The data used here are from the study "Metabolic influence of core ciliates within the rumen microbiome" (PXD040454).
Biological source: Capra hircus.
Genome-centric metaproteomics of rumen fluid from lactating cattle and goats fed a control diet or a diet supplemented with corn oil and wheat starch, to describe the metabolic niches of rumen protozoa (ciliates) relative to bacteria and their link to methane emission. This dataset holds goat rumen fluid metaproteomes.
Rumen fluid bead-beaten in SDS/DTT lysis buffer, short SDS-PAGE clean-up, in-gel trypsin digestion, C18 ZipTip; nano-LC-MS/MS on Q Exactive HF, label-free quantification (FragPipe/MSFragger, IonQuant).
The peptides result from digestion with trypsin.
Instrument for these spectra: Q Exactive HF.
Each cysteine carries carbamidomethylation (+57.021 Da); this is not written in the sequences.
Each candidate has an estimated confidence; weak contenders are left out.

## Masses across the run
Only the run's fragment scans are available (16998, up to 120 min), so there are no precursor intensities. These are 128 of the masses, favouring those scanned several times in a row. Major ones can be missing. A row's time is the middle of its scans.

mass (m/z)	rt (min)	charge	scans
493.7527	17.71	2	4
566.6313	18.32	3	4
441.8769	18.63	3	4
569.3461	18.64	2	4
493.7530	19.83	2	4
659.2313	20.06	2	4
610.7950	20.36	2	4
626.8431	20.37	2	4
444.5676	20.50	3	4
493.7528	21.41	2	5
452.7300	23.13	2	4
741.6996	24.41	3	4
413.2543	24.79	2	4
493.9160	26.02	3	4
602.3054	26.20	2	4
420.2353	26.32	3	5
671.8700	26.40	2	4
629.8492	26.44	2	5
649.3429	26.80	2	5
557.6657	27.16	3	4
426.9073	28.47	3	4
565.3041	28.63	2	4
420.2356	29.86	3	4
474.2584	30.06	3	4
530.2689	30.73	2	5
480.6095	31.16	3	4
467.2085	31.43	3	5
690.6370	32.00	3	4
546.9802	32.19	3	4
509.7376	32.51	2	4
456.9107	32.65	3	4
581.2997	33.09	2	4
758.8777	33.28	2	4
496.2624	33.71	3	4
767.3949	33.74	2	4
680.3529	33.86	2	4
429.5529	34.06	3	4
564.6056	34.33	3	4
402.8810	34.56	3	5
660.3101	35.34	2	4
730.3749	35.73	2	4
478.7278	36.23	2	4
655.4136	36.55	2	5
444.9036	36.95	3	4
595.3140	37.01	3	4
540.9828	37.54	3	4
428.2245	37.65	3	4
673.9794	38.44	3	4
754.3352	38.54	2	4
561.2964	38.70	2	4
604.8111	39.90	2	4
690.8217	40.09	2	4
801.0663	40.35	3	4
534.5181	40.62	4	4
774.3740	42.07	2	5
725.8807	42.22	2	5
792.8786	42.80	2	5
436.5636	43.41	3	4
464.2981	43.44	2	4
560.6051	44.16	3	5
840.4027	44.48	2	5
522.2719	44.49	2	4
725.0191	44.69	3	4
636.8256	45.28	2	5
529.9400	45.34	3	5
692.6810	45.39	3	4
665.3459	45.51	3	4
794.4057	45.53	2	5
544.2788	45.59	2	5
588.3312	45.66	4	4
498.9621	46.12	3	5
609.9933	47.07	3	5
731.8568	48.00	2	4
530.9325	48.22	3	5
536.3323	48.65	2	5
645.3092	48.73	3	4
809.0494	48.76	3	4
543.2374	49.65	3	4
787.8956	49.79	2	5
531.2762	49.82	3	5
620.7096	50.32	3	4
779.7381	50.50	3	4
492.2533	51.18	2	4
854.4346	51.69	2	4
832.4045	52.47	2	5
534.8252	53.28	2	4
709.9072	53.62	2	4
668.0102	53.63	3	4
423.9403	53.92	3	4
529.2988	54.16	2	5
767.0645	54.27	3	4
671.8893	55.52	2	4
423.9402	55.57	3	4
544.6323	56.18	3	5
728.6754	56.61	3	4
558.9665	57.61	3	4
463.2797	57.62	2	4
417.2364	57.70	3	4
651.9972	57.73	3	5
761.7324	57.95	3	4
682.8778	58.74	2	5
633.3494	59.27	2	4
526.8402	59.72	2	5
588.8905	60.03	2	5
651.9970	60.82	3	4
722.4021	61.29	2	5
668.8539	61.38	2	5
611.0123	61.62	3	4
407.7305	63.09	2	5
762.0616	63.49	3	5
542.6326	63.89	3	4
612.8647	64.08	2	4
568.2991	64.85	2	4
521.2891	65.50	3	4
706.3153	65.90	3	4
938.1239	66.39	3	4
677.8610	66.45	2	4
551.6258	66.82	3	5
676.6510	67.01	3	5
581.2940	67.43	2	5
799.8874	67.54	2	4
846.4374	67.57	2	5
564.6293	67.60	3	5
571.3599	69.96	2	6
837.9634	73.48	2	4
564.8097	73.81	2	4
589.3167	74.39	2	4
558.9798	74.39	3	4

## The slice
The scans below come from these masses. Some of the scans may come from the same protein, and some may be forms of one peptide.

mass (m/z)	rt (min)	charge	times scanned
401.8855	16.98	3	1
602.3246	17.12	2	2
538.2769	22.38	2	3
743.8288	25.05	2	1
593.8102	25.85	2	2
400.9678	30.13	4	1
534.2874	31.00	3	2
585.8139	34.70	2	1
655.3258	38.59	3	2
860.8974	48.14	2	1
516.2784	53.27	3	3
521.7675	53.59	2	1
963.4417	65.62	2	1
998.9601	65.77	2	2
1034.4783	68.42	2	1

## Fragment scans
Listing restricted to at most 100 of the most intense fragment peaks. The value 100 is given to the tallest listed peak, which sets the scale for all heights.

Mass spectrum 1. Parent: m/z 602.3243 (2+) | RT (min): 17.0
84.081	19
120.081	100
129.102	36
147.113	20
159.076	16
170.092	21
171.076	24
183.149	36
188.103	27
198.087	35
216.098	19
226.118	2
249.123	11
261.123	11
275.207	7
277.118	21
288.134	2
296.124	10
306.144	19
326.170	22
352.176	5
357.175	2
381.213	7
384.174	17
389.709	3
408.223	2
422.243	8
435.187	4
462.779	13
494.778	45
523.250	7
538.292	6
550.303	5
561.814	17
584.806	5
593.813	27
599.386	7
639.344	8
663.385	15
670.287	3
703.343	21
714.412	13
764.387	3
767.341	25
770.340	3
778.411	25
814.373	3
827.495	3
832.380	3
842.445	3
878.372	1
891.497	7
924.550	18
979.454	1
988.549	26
Likeliest peptide: QSPIDLQM[Oxidation]KK (firm, 99%)
From: Carbonic anhydrase (CA6, A0A452DMT4)
Annotated peaks:
- imm(K-NH3), 84.081
- y1-H2O, 129.102
- y1, 147.113
- a2, 188.103
- b2-H2O, 198.087
- b2, 216.098
- y2, 275.207
- b3-NH3, 296.124
- int. PID, 326.170
- int. DLQ, 357.175
- y6^2+, 389.709
- b4-H2O, 408.223
- y3, 422.243
- y8-CH4SO^2+, 462.779
- y8^2+, 494.778
- b5-H2O, 523.250
- y9^2+, 538.292
- y4, 550.303
- parent-NH3^2+, 593.813
- y5-CH4SO, 599.386
- y5, 663.385
- y6-CH4SO, 714.412
- b7-H2O, 764.387
- y6, 778.411
- y7-CH4SO, 827.495
- y7, 891.497
- y8-CH4SO, 924.550
- y8, 988.549

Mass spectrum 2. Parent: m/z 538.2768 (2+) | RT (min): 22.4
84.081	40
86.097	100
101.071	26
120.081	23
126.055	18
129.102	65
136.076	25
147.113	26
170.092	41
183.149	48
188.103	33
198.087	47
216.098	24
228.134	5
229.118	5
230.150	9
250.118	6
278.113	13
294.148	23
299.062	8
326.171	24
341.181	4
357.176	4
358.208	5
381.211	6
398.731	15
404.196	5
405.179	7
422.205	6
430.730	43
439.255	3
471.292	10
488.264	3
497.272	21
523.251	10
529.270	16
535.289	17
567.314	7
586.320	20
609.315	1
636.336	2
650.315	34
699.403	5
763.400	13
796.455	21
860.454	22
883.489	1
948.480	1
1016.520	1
Relative to scan 1, this peptide measures about 128.10 Da lighter. Shared peaks include that scan's b2 and y1. Moved by the same mass: that scan's y3 to 294.148 (y2 here), y4 to 422.205 (y3 here), y5 to 535.289 (y4 here), y6 to 650.315 (y5 here), y7 to 763.400 (y6 here).
Likeliest peptide: QSPIDLQM[Oxidation]K (firm, 99%)
From: Carbonic anhydrase (CA6, A0A452DMT4)
Annotated peaks:
- imm(K-NH3), 84.081
- imm(L/I), 86.097
- a1, 101.071
- y1-H2O, 129.102
- y1, 147.113
- a2, 188.103
- b2-H2O, 198.087
- b2, 216.098
- int. ID, 229.118
- y2-CH4SO, 230.150
- y2, 294.148
- int. PID, 326.171
- int. DLQ, 357.176
- y3-CH4SO, 358.208
- y7-CH4SO^2+, 398.731
- y3-H2O, 404.196
- y3-NH3, 405.179
- y3, 422.205
- y7^2+, 430.730
- int. PIDL, 439.255
- y4-CH4SO, 471.292
- b5-H2O, 523.251
- parent-H2O^2+, 529.270
- y4, 535.289
- int. PIDLQ, 567.314
- y5-CH4SO, 586.320
- b6-H2O, 636.336
- y5, 650.315
- y6-CH4SO, 699.403
- y6, 763.400
- y7-CH4SO, 796.455
- y7, 860.454
- y8-CH4SO, 883.489

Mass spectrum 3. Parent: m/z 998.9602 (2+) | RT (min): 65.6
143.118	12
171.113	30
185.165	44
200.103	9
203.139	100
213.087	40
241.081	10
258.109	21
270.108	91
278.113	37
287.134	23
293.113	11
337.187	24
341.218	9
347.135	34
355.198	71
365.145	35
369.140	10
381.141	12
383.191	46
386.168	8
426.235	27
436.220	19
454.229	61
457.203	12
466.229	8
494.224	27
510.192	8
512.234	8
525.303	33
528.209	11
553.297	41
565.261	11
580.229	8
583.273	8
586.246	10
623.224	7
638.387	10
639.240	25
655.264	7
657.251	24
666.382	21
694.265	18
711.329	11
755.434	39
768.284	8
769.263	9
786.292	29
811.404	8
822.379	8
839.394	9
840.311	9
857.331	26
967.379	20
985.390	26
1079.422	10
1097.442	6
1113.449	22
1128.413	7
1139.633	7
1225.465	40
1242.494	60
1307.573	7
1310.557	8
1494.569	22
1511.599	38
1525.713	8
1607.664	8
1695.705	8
Likeliest peptide: YNSYEEAQQEPDGLAVLA (firm, 99%)
From: Carbonic anhydrase (CA6, A0A452DMT4)
Annotated peaks:
- int. GL-CO, 143.118
- int. GL, 171.113
- int. AQ, 200.103
- y2, 203.139
- int. PD, 213.087
- int. QE, 258.109
- int. PDG, 270.108
- b2, 278.113
- int. YE, 293.113
- int. GLAV, 341.218
- b3-H2O, 347.135
- b3, 365.145
- int. PDGL, 383.191
- int. QQE, 386.168
- int. PDGLA, 454.229
- int. EAQQ, 457.203
- b4, 528.209
- int. PDGLAV, 553.297
- b5-H2O, 639.240
- b5, 657.251
- y8, 755.434
- b6-H2O, 768.284
- b6-NH3, 769.263
- b6, 786.292
- b7-NH3, 840.311
- b7, 857.331
- b8-H2O, 967.379
- b8, 985.390
- b9, 1113.449
- b10-NH3, 1225.465
- b10, 1242.494
- b13-NH3, 1494.569
- b13, 1511.599
- b15, 1695.705

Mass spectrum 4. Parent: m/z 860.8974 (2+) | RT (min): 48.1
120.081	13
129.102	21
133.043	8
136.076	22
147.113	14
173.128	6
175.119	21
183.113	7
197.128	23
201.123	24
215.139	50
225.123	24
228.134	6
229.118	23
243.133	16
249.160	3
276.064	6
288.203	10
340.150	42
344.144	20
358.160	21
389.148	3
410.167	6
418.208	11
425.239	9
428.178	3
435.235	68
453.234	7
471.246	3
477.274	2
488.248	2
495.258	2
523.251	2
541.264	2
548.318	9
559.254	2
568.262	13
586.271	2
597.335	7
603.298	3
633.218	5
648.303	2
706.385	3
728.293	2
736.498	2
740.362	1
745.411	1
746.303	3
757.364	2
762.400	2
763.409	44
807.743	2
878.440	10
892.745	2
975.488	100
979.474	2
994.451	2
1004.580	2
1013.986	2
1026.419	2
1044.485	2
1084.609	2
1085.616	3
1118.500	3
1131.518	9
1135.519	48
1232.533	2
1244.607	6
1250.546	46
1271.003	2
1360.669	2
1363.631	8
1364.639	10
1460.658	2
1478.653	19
Likeliest peptide: EIDLDCPDGGTIPYR (firm, 99%)
From: VWFC domain-containing protein (A0A8C2QTY3)
Annotated peaks:
- imm(C(cam)), 133.043
- imm(Y), 136.076
- y1, 175.119
- int. ID-CO, 201.123
- a2, 215.139
- b2-H2O, 225.123
- int. ID, 229.118
- b2, 243.133
- int. DC, 276.064
- b3-H2O, 340.150
- int. DLD, 344.144
- b3, 358.160
- int. LDC, 389.148
- y3-NH3, 418.208
- int. PDGGT, 428.178
- y3, 435.235
- b4-H2O, 453.234
- b4, 471.246
- y9^2+, 488.248
- int. PDGGTI, 541.264
- y4, 548.318
- y10-H2O^2+, 559.254
- y10^2+, 568.262
- b5, 586.271
- y6, 706.385
- b6-H2O, 728.293
- b6, 746.303
- y7, 763.409
- y8, 878.440
- y9, 975.488
- y10-NH3, 1118.500
- y10, 1135.519
- y11-H2O, 1232.533
- y11, 1250.546
- y12, 1363.631
- y12 isotope, 1364.639
- y13-H2O, 1460.658
- y13, 1478.653

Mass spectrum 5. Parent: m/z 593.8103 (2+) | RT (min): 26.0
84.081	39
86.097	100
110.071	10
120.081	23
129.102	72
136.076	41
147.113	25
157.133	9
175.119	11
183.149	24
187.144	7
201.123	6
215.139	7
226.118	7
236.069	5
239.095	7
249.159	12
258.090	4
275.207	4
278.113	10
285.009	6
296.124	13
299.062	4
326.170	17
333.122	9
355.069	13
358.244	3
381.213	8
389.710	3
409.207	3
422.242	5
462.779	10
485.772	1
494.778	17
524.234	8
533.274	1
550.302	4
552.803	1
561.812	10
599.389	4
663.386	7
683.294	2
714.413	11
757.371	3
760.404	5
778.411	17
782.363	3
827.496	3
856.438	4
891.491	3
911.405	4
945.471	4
Against scan 1, this peptide measures about 17.03 Da lighter. Recurring here: scan 1's y2, y3, y4, y5, y6, y6^2+, y7 and y8^2+.
Likeliest peptide: [Gln->pyro-Glu]-QSPIDLQM[Oxidation]KK (firm, 99%)
From: Carbonic anhydrase (CA6, A0A452DMT4)
Annotated peaks:
- imm(K-NH3), 84.081
- imm(L/I), 86.097
- y1-H2O, 129.102
- y1, 147.113
- y2, 275.207
- b3-H2O, 278.113
- b3, 296.124
- int. PID, 326.170
- y3-CH4SO, 358.244
- a4, 381.213
- y6^2+, 389.710
- b4, 409.207
- y3, 422.242
- y8-CH4SO^2+, 462.779
- y8-H2O^2+, 485.772
- y8^2+, 494.778
- b5, 524.234
- y4-NH3, 533.274
- y4, 550.302
- parent-CH4SO^2+, 561.812
- y5-CH4SO, 599.389
- y5, 663.386
- y6-CH4SO, 714.413
- y6-H2O, 760.404
- y6, 778.411
- y7-CH4SO, 827.496
- y7, 891.491

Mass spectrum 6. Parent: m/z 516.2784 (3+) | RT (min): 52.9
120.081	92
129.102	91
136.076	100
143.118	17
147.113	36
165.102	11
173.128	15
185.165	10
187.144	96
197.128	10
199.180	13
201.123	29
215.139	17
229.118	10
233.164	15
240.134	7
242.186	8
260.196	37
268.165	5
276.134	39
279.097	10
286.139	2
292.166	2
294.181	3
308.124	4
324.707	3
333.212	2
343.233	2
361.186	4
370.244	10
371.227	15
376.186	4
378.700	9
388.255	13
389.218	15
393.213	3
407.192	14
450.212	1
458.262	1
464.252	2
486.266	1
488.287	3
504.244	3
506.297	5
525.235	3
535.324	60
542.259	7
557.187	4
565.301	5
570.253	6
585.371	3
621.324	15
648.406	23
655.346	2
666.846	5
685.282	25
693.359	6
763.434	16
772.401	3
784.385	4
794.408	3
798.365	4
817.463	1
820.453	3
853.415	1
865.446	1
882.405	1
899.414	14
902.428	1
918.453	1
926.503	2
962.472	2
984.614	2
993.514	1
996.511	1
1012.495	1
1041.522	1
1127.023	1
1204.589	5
Likeliest peptide: TIKYDYDIFQLK (firm, 99%)
From: VWFC domain-containing protein (A0A8C2QTY3)
Annotated peaks:
- imm(F), 120.081
- y1-H2O, 129.102
- imm(Y), 136.076
- y1, 147.113
- a2, 187.144
- b2-H2O, 197.128
- int. DI-CO, 201.123
- b2, 215.139
- int. DI, 229.118
- y2-H2O, 242.186
- y2, 260.196
- y4^2+, 268.165
- int. FQ, 276.134
- int. YD, 279.097
- int. KY, 292.166
- y5^2+, 324.707
- b3, 343.233
- y3-H2O, 370.244
- y3-NH3, 371.227
- int. DIF, 376.186
- y3, 388.255
- int. IFQ, 389.218
- int. KYD, 407.192
- b7^2+, 450.212
- b4-H2O, 488.287
- int. DIFQ, 504.244
- b4, 506.297
- y4, 535.324
- int. YDYD, 557.187
- int. KYDY, 570.253
- b5, 621.324
- y5, 648.406
- y10^2+, 666.846
- y6, 763.434
- b6, 784.385
- b7, 899.414
- y7, 926.503
- b8, 1012.495
- y8, 1041.522
- y9, 1204.589

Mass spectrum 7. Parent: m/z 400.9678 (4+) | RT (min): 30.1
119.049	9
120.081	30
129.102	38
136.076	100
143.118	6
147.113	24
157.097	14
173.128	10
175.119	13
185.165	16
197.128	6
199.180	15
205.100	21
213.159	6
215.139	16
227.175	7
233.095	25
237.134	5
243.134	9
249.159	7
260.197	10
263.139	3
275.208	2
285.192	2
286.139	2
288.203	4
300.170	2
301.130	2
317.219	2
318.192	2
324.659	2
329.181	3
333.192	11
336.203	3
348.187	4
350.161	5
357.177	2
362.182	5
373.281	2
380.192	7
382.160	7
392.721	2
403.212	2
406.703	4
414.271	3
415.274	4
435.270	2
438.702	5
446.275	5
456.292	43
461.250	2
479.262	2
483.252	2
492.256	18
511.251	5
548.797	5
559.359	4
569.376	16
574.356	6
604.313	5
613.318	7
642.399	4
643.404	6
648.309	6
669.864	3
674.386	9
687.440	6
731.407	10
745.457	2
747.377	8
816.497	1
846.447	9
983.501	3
Likeliest peptide: YVIEIHVVHYNSK (firm, 99%)
From: Carbonic anhydrase (CA6, A0A452DMT4)
Annotated peaks:
- y1-H2O, 129.102
- imm(Y), 136.076
- y1, 147.113
- b2, 263.139
- y5^2+, 324.659
- int. HVV, 336.203
- y3, 348.187
- int. EIH-H2O, 362.182
- int. EIH, 380.192
- int. EIHV, 479.262
- y8-H2O^2+, 483.252
- y8^2+, 492.256
- y4, 511.251
- y9^2+, 548.797
- y10-H2O^2+, 604.313
- y10^2+, 613.318
- y5, 648.309
- y11^2+, 669.864
- y6, 747.377
- y7, 846.447
- y8, 983.501

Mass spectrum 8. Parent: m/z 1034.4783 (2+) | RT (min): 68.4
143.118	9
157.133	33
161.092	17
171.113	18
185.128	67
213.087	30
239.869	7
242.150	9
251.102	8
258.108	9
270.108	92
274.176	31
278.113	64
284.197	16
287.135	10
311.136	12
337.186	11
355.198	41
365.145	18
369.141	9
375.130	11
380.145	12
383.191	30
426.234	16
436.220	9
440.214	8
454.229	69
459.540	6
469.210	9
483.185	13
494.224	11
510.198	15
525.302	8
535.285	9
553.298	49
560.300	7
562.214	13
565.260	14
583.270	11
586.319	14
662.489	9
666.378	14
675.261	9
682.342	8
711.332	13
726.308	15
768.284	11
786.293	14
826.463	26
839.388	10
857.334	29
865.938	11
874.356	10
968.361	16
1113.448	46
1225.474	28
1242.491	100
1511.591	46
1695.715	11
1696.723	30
Relative to scan 3, the neutral mass is about 71.04 Da heavier. Shared peaks include scan 3's b2, b3, b6, b7, b9, b10, b13 and b15. Moved by the same mass: that scan's y2 to 274.176 (y3 here), y8 to 826.463 (y9 here).
Likeliest peptide: YNSYEEAQQEPDGLAVLAA (firm, 99%)
From: Carbonic anhydrase (CA6, A0A452DMT4)
Annotated peaks:
- y2, 161.092
- int. GLA, 242.150
- int. PDG, 270.108
- y3, 274.176
- b2, 278.113
- int. LAV, 284.197
- b3, 365.145
- int. SYE, 380.145
- int. PDGL, 383.191
- int. PDGLA, 454.229
- b4-H2O, 510.198
- int. PDGLAV, 553.298
- b6-H2O, 768.284
- b6, 786.293
- y9, 826.463
- b7, 857.334
- b8-NH3, 968.361
- b9, 1113.448
- b10-NH3, 1225.474
- b10, 1242.491
- b13, 1511.591
- b15, 1695.715

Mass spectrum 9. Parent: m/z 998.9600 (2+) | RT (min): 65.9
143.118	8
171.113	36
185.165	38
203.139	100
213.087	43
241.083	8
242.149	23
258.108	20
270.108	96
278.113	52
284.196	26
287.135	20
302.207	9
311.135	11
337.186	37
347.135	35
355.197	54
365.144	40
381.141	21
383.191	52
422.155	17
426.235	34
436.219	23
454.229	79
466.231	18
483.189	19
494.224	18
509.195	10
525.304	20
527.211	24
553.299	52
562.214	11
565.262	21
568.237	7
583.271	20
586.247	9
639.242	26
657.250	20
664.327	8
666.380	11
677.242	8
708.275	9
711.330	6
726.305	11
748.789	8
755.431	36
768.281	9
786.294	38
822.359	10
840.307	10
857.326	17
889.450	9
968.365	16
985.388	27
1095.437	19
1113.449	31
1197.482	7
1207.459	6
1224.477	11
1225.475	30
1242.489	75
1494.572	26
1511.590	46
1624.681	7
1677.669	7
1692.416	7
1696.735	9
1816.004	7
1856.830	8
The same precursor as scan 3 and at about the same time. Recurring here: that scan's b6, b7, b8, b9, b10, b13, y2 and y8.
Likeliest peptide: YNSYEEAQQEPDGLAVLA (firm, 99%)
From: Carbonic anhydrase (CA6, A0A452DMT4)
Annotated peaks:
- int. GL-CO, 143.118
- int. GL, 171.113
- y2, 203.139
- int. PD, 213.087
- int. GLA, 242.149
- int. QE, 258.108
- int. PDG, 270.108
- b2, 278.113
- y3-H2O, 284.196
- y3, 302.207
- b3-H2O, 347.135
- b3, 365.144
- int. PDGL, 383.191
- int. YEE, 422.155
- int. PDGLA, 454.229
- int. PDGLAV, 553.299
- b5-H2O, 639.242
- b5, 657.250
- y8, 755.431
- b6-H2O, 768.281
- b6, 786.294
- b7-NH3, 840.307
- b7, 857.326
- b8-NH3, 968.365
- b8, 985.388
- b9-H2O, 1095.437
- b9, 1113.449
- b10-H2O, 1224.477
- b10, 1242.489
- b13-NH3, 1494.572
- b13, 1511.590
- b14, 1624.681

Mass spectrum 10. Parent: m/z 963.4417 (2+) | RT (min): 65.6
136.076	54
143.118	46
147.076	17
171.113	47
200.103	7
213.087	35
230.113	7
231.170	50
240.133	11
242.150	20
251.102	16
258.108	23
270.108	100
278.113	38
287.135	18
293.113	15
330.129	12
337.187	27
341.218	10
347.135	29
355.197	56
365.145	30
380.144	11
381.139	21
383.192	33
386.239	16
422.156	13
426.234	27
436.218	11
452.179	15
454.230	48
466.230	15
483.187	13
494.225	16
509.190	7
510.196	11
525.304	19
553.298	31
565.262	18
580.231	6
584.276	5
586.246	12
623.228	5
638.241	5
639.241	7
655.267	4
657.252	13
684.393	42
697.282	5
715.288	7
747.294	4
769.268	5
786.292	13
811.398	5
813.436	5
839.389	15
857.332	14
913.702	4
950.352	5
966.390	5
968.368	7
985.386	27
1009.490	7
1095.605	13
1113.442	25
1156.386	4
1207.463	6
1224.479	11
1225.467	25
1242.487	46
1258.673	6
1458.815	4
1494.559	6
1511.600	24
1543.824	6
Against scan 9, the neutral mass is about 71.04 Da lighter. Recurring here: that scan's b3, b5, b6, b7, b8, b9, b10 and b13. Shifted by that mass: scan 9's y3 to 231.170 (y2 here), y8 to 684.393 (y7 here).
Likeliest peptide: YNSYEEAQQEPDGLAVL (firm, 99%)
From: Carbonic anhydrase (CA6, A0A452DMT4)
Annotated peaks:
- imm(Y), 136.076
- y2, 231.170
- int. GLA, 242.150
- int. PDG, 270.108
- b2, 278.113
- int. EEA, 330.129
- int. GLAV, 341.218
- b3-H2O, 347.135
- b3, 365.145
- int. SYE, 380.144
- int. PDGL, 383.192
- int. YEE, 422.156
- int. PDGLA, 454.230
- int. SYEE, 509.190
- b4-H2O, 510.196
- int. PDGLAV, 553.298
- b5-H2O, 639.241
- b5, 657.252
- y7, 684.393
- b6-NH3, 769.268
- b6, 786.292
- y8, 813.436
- b7, 857.332
- b8-NH3, 968.368
- b8, 985.386
- b9, 1113.442
- b10-H2O, 1224.479
- b10-NH3, 1225.467
- b10, 1242.487
- b13-NH3, 1494.559
- b13, 1511.600

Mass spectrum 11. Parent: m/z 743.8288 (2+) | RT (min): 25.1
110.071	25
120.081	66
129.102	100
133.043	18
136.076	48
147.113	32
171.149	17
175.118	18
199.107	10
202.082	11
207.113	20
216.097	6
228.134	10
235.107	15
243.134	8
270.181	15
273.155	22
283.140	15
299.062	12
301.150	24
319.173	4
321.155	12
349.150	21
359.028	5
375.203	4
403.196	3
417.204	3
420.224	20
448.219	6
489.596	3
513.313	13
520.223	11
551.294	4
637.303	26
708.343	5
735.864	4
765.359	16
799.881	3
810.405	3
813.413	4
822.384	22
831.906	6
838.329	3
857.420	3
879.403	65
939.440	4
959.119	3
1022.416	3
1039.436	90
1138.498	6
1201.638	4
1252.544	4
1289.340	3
Likeliest peptide: FSGGVCGGGAGGGFGSR (firm, 99%)
From: Keratin, type II cytoskeletal 1 (KRT1, A0A452GA47) (or a close relative)
Annotated peaks:
- imm(F), 120.081
- imm(C(cam)), 133.043
- y1, 175.118
- int. SGG, 202.082
- a2, 207.113
- b2, 235.107
- int. SGGV, 301.150
- y3, 319.173
- a4, 321.155
- b4, 349.150
- a5, 420.224
- b5, 448.219
- y12^2+, 520.223
- y7, 637.303
- y8, 708.343
- y9, 765.359
- y10, 822.384
- y11, 879.403
- y12-NH3, 1022.416
- y12, 1039.436
- y13, 1138.498
- y15, 1252.544

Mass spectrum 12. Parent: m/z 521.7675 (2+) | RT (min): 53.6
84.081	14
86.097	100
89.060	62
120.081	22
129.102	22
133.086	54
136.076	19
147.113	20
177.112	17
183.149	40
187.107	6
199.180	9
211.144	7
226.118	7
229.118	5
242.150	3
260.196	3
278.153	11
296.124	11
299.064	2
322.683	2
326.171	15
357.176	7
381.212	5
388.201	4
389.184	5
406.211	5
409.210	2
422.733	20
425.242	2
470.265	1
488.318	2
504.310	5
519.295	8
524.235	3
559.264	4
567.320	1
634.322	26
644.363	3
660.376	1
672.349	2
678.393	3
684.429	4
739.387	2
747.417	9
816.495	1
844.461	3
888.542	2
Compared with scan 5, the neutral mass is about 144.09 Da lighter. The peaks in common include scan 5's b3, b4, b5 and y1. Moved by the same mass, divided by the ion's charge: scan 5's y3 to 278.153 (y2 here), y4 to 406.211 (y3 here), y5 to 519.295 (y4 here), y6 to 634.322 (y5 here), y8^2+ to 422.733 (y7^2+ here).
Likeliest peptide: [Gln->pyro-Glu]-QSPIDLQMK (firm, 99%)
From: Carbonic anhydrase (CA6, A0A452DMT4)
Annotated peaks:
- imm(K-NH3), 84.081
- imm(L/I), 86.097
- y1-H2O, 129.102
- y1, 147.113
- y2, 278.153
- b3, 296.124
- int. PID, 326.171
- int. DLQ, 357.176
- a4, 381.212
- y3-H2O, 388.201
- y3-NH3, 389.184
- y3, 406.211
- b4, 409.210
- y7^2+, 422.733
- y4, 519.295
- b5, 524.235
- y5, 634.322
- y7, 844.461

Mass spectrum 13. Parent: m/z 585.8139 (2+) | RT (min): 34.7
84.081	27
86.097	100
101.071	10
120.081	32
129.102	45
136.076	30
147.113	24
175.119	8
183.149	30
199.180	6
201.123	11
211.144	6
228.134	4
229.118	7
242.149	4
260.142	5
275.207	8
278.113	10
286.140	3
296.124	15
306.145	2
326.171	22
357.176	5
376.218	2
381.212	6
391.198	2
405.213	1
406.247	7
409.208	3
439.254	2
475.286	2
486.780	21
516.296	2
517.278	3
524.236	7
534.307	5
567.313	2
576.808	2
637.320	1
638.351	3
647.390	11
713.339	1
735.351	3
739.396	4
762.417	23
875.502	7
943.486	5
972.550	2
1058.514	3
Compared with scan 5, the neutral mass is about 15.99 Da lighter. The peaks in common include scan 5's b3, b4, b5, y1 and y2. Moved by the same mass: scan 5's y3 to 406.247, y4 to 534.307, y5 to 647.390, y6 to 762.417, y7 to 875.502.
Likeliest peptide: [Gln->pyro-Glu]-QSPIDLQMKK (firm, 99%)
From: Carbonic anhydrase (CA6, A0A452DMT4)
Annotated peaks:
- imm(K-NH3), 84.081
- imm(L/I), 86.097
- imm(Q), 101.071
- y1-H2O, 129.102
- y1, 147.113
- int. PI-CO, 183.149
- int. ID-CO, 201.123
- int. PI, 211.144
- int. ID, 229.118
- int. LQ, 242.149
- int. MK, 260.142
- y2, 275.207
- b3-H2O, 278.113
- b3, 296.124
- int. PID, 326.171
- int. DLQ, 357.176
- a4, 381.212
- b4-H2O, 391.198
- y3, 406.247
- b4, 409.208
- int. PIDL, 439.254
- y8^2+, 486.780
- y4-H2O, 516.296
- y4-NH3, 517.278
- b5, 524.236
- y4, 534.307
- int. PIDLQ, 567.313
- parent-H2O^2+, 576.808
- b6, 637.320
- y5, 647.390
- y6, 762.417
- y7, 875.502
- y8, 972.550

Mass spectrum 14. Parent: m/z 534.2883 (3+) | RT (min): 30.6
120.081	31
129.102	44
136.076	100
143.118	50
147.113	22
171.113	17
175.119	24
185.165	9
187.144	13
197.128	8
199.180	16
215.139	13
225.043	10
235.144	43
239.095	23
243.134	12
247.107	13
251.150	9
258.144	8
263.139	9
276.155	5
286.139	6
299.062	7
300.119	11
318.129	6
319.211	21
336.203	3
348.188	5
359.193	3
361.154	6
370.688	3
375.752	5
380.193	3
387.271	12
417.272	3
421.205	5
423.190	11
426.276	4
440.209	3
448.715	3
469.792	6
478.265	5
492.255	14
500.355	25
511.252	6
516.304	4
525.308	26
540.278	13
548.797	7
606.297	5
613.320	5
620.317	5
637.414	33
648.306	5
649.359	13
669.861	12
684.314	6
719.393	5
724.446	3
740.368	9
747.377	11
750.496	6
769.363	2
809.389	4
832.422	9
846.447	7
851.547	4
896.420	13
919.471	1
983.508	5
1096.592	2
The same neutral mass as scan 7, in a different charge state. Shared peaks include scan 7's y5, y6, y7, y8, y8^2+, y9^2+, y10^2+ and y11^2+.
Likeliest peptide: YVIEIHVVHYNSK (firm, 99%)
From: Carbonic anhydrase (CA6, A0A452DMT4)
Annotated peaks:
- y1-H2O, 129.102
- imm(Y), 136.076
- y1, 147.113
- a2, 235.144
- b2, 263.139
- int. HVV, 336.203
- y3, 348.188
- int. EIH, 380.193
- y8^2+, 492.255
- y4, 511.252
- y9^2+, 548.797
- y10^2+, 613.320
- y5, 648.306
- y11^2+, 669.861
- y12^2+, 719.393
- y6, 747.377
- y7, 846.447
- y8, 983.508
- y9, 1096.592

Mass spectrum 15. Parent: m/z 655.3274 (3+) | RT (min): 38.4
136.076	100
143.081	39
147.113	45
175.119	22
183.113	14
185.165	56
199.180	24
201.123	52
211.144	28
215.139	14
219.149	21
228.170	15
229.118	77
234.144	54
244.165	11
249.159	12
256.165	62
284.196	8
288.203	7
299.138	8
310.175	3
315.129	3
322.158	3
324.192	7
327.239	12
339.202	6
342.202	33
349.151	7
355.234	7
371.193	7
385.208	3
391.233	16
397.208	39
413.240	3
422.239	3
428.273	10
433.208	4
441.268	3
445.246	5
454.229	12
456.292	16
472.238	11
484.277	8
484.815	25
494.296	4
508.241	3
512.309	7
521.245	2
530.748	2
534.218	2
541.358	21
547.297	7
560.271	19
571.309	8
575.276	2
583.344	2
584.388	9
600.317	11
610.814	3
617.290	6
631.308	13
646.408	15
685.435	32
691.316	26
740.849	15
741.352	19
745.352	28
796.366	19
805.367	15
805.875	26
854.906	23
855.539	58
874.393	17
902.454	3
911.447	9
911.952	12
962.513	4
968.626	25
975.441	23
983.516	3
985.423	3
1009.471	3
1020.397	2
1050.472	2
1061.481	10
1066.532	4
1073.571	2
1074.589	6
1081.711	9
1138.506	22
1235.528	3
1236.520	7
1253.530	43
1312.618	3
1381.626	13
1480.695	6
Likeliest peptide: AALVEVKDYTENAYYSK (firm, 99%)
From: Carbonic anhydrase (CA6, A0A452DMT4)
Annotated peaks:
- imm(Y), 136.076
- b2, 143.081
- y1, 147.113
- int. VE-CO, 201.123
- a3, 228.170
- int. VE, 229.118
- y2, 234.144
- b3, 256.165
- int. ALV, 284.196
- int. ENA, 315.129
- int. LVE-H2O, 324.192
- a4, 327.239
- int. LVE, 342.202
- int. NAY, 349.151
- b4, 355.234
- y3, 397.208
- int. ALVE, 413.240
- int. LVEV, 441.268
- int. EVKD, 472.238
- b5, 484.277
- int. KDYT, 508.241
- y4, 560.271
- b6, 583.344
- y5, 631.308
- y11^2+, 691.316
- y12^2+, 740.849
- y12^2+ isotope, 741.352
- y6, 745.352
- y13-H2O^2+, 796.366
- y13^2+, 805.367
- y13^2+ isotope, 805.875
- y14^2+, 854.906
- y7, 874.393
- y15^2+, 911.447
- y15^2+ isotope, 911.952
- y8, 975.441
- y9, 1138.506
- y10-H2O, 1235.528
- y10, 1253.530
- y11, 1381.626
- y12, 1480.695

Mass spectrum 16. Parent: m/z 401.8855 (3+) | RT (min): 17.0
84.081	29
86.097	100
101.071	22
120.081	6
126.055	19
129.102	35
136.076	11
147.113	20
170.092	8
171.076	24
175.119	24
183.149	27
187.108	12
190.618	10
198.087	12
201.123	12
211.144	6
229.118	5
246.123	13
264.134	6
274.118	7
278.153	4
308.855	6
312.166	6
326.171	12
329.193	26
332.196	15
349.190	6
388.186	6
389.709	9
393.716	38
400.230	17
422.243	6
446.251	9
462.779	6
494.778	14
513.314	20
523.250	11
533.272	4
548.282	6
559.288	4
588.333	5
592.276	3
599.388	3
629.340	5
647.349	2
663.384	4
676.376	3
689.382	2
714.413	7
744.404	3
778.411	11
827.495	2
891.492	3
The same neutral mass as scan 1, in a different charge state and at about the same time. Shared peaks include scan 1's y1, y3, y5, y6, y6^2+, y7 and y8^2+.
Likeliest peptide: QSPIDLQM[Oxidation]KK (firm, 99%)
From: Carbonic anhydrase (CA6, A0A452DMT4)
Annotated peaks:
- imm(K-NH3), 84.081
- imm(L/I), 86.097
- a1, 101.071
- y1-H2O, 129.102
- y1, 147.113
- b2-H2O, 198.087
- int. PID, 326.171
- y5^2+, 332.196
- y6^2+, 389.709
- y3, 422.243
- y7^2+, 446.251
- y8-CH4SO^2+, 462.779
- y8^2+, 494.778
- b5-H2O, 523.250
- y4-NH3, 533.272
- y5-CH4SO, 599.388
- y5, 663.384
- y6-CH4SO, 714.413
- y6, 778.411
- y7-CH4SO, 827.495
- y7, 891.492

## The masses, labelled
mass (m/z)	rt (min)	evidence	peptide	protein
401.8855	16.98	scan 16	QSPIDLQM[Oxidation]KK	CA6
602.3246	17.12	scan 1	QSPIDLQM[Oxidation]KK	CA6
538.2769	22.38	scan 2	QSPIDLQM[Oxidation]K	CA6
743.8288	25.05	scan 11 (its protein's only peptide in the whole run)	FSGGVCGGGAGGGFGSR	KRT1 (or a close relative) (rests on one peptide)
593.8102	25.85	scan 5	[Gln->pyro-Glu]-QSPIDLQM[Oxidation]KK	CA6
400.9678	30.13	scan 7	YVIEIHVVHYNSK	CA6
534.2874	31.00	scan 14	YVIEIHVVHYNSK	CA6
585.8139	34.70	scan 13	[Gln->pyro-Glu]-QSPIDLQMKK	CA6
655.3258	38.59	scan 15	AALVEVKDYTENAYYSK	CA6
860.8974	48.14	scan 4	EIDLDCPDGGTIPYR	VWFC domain-containing protein (A0A8C2QTY3)
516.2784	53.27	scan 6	TIKYDYDIFQLK	VWFC domain-containing protein (A0A8C2QTY3)
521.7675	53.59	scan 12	[Gln->pyro-Glu]-QSPIDLQMK	CA6
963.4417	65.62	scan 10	YNSYEEAQQEPDGLAVL	CA6
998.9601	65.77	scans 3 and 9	YNSYEEAQQEPDGLAVLA	CA6
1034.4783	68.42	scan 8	YNSYEEAQQEPDGLAVLAA	CA6

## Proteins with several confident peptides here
- Scans 1, 2, 3, 5, 7, 8, 9, 10, 12, 13, 14, 15 and 16: 7 peptides of Carbonic anhydrase (CA6, A0A452DMT4). These scans cover residues 47-56 and 133-179 of its 324 residues.
- Scans 4 and 6: 2 peptides of VWFC domain-containing protein (A0A8C2QTY3). These scans cover residues 470-481 and 496-510 of its 532 residues.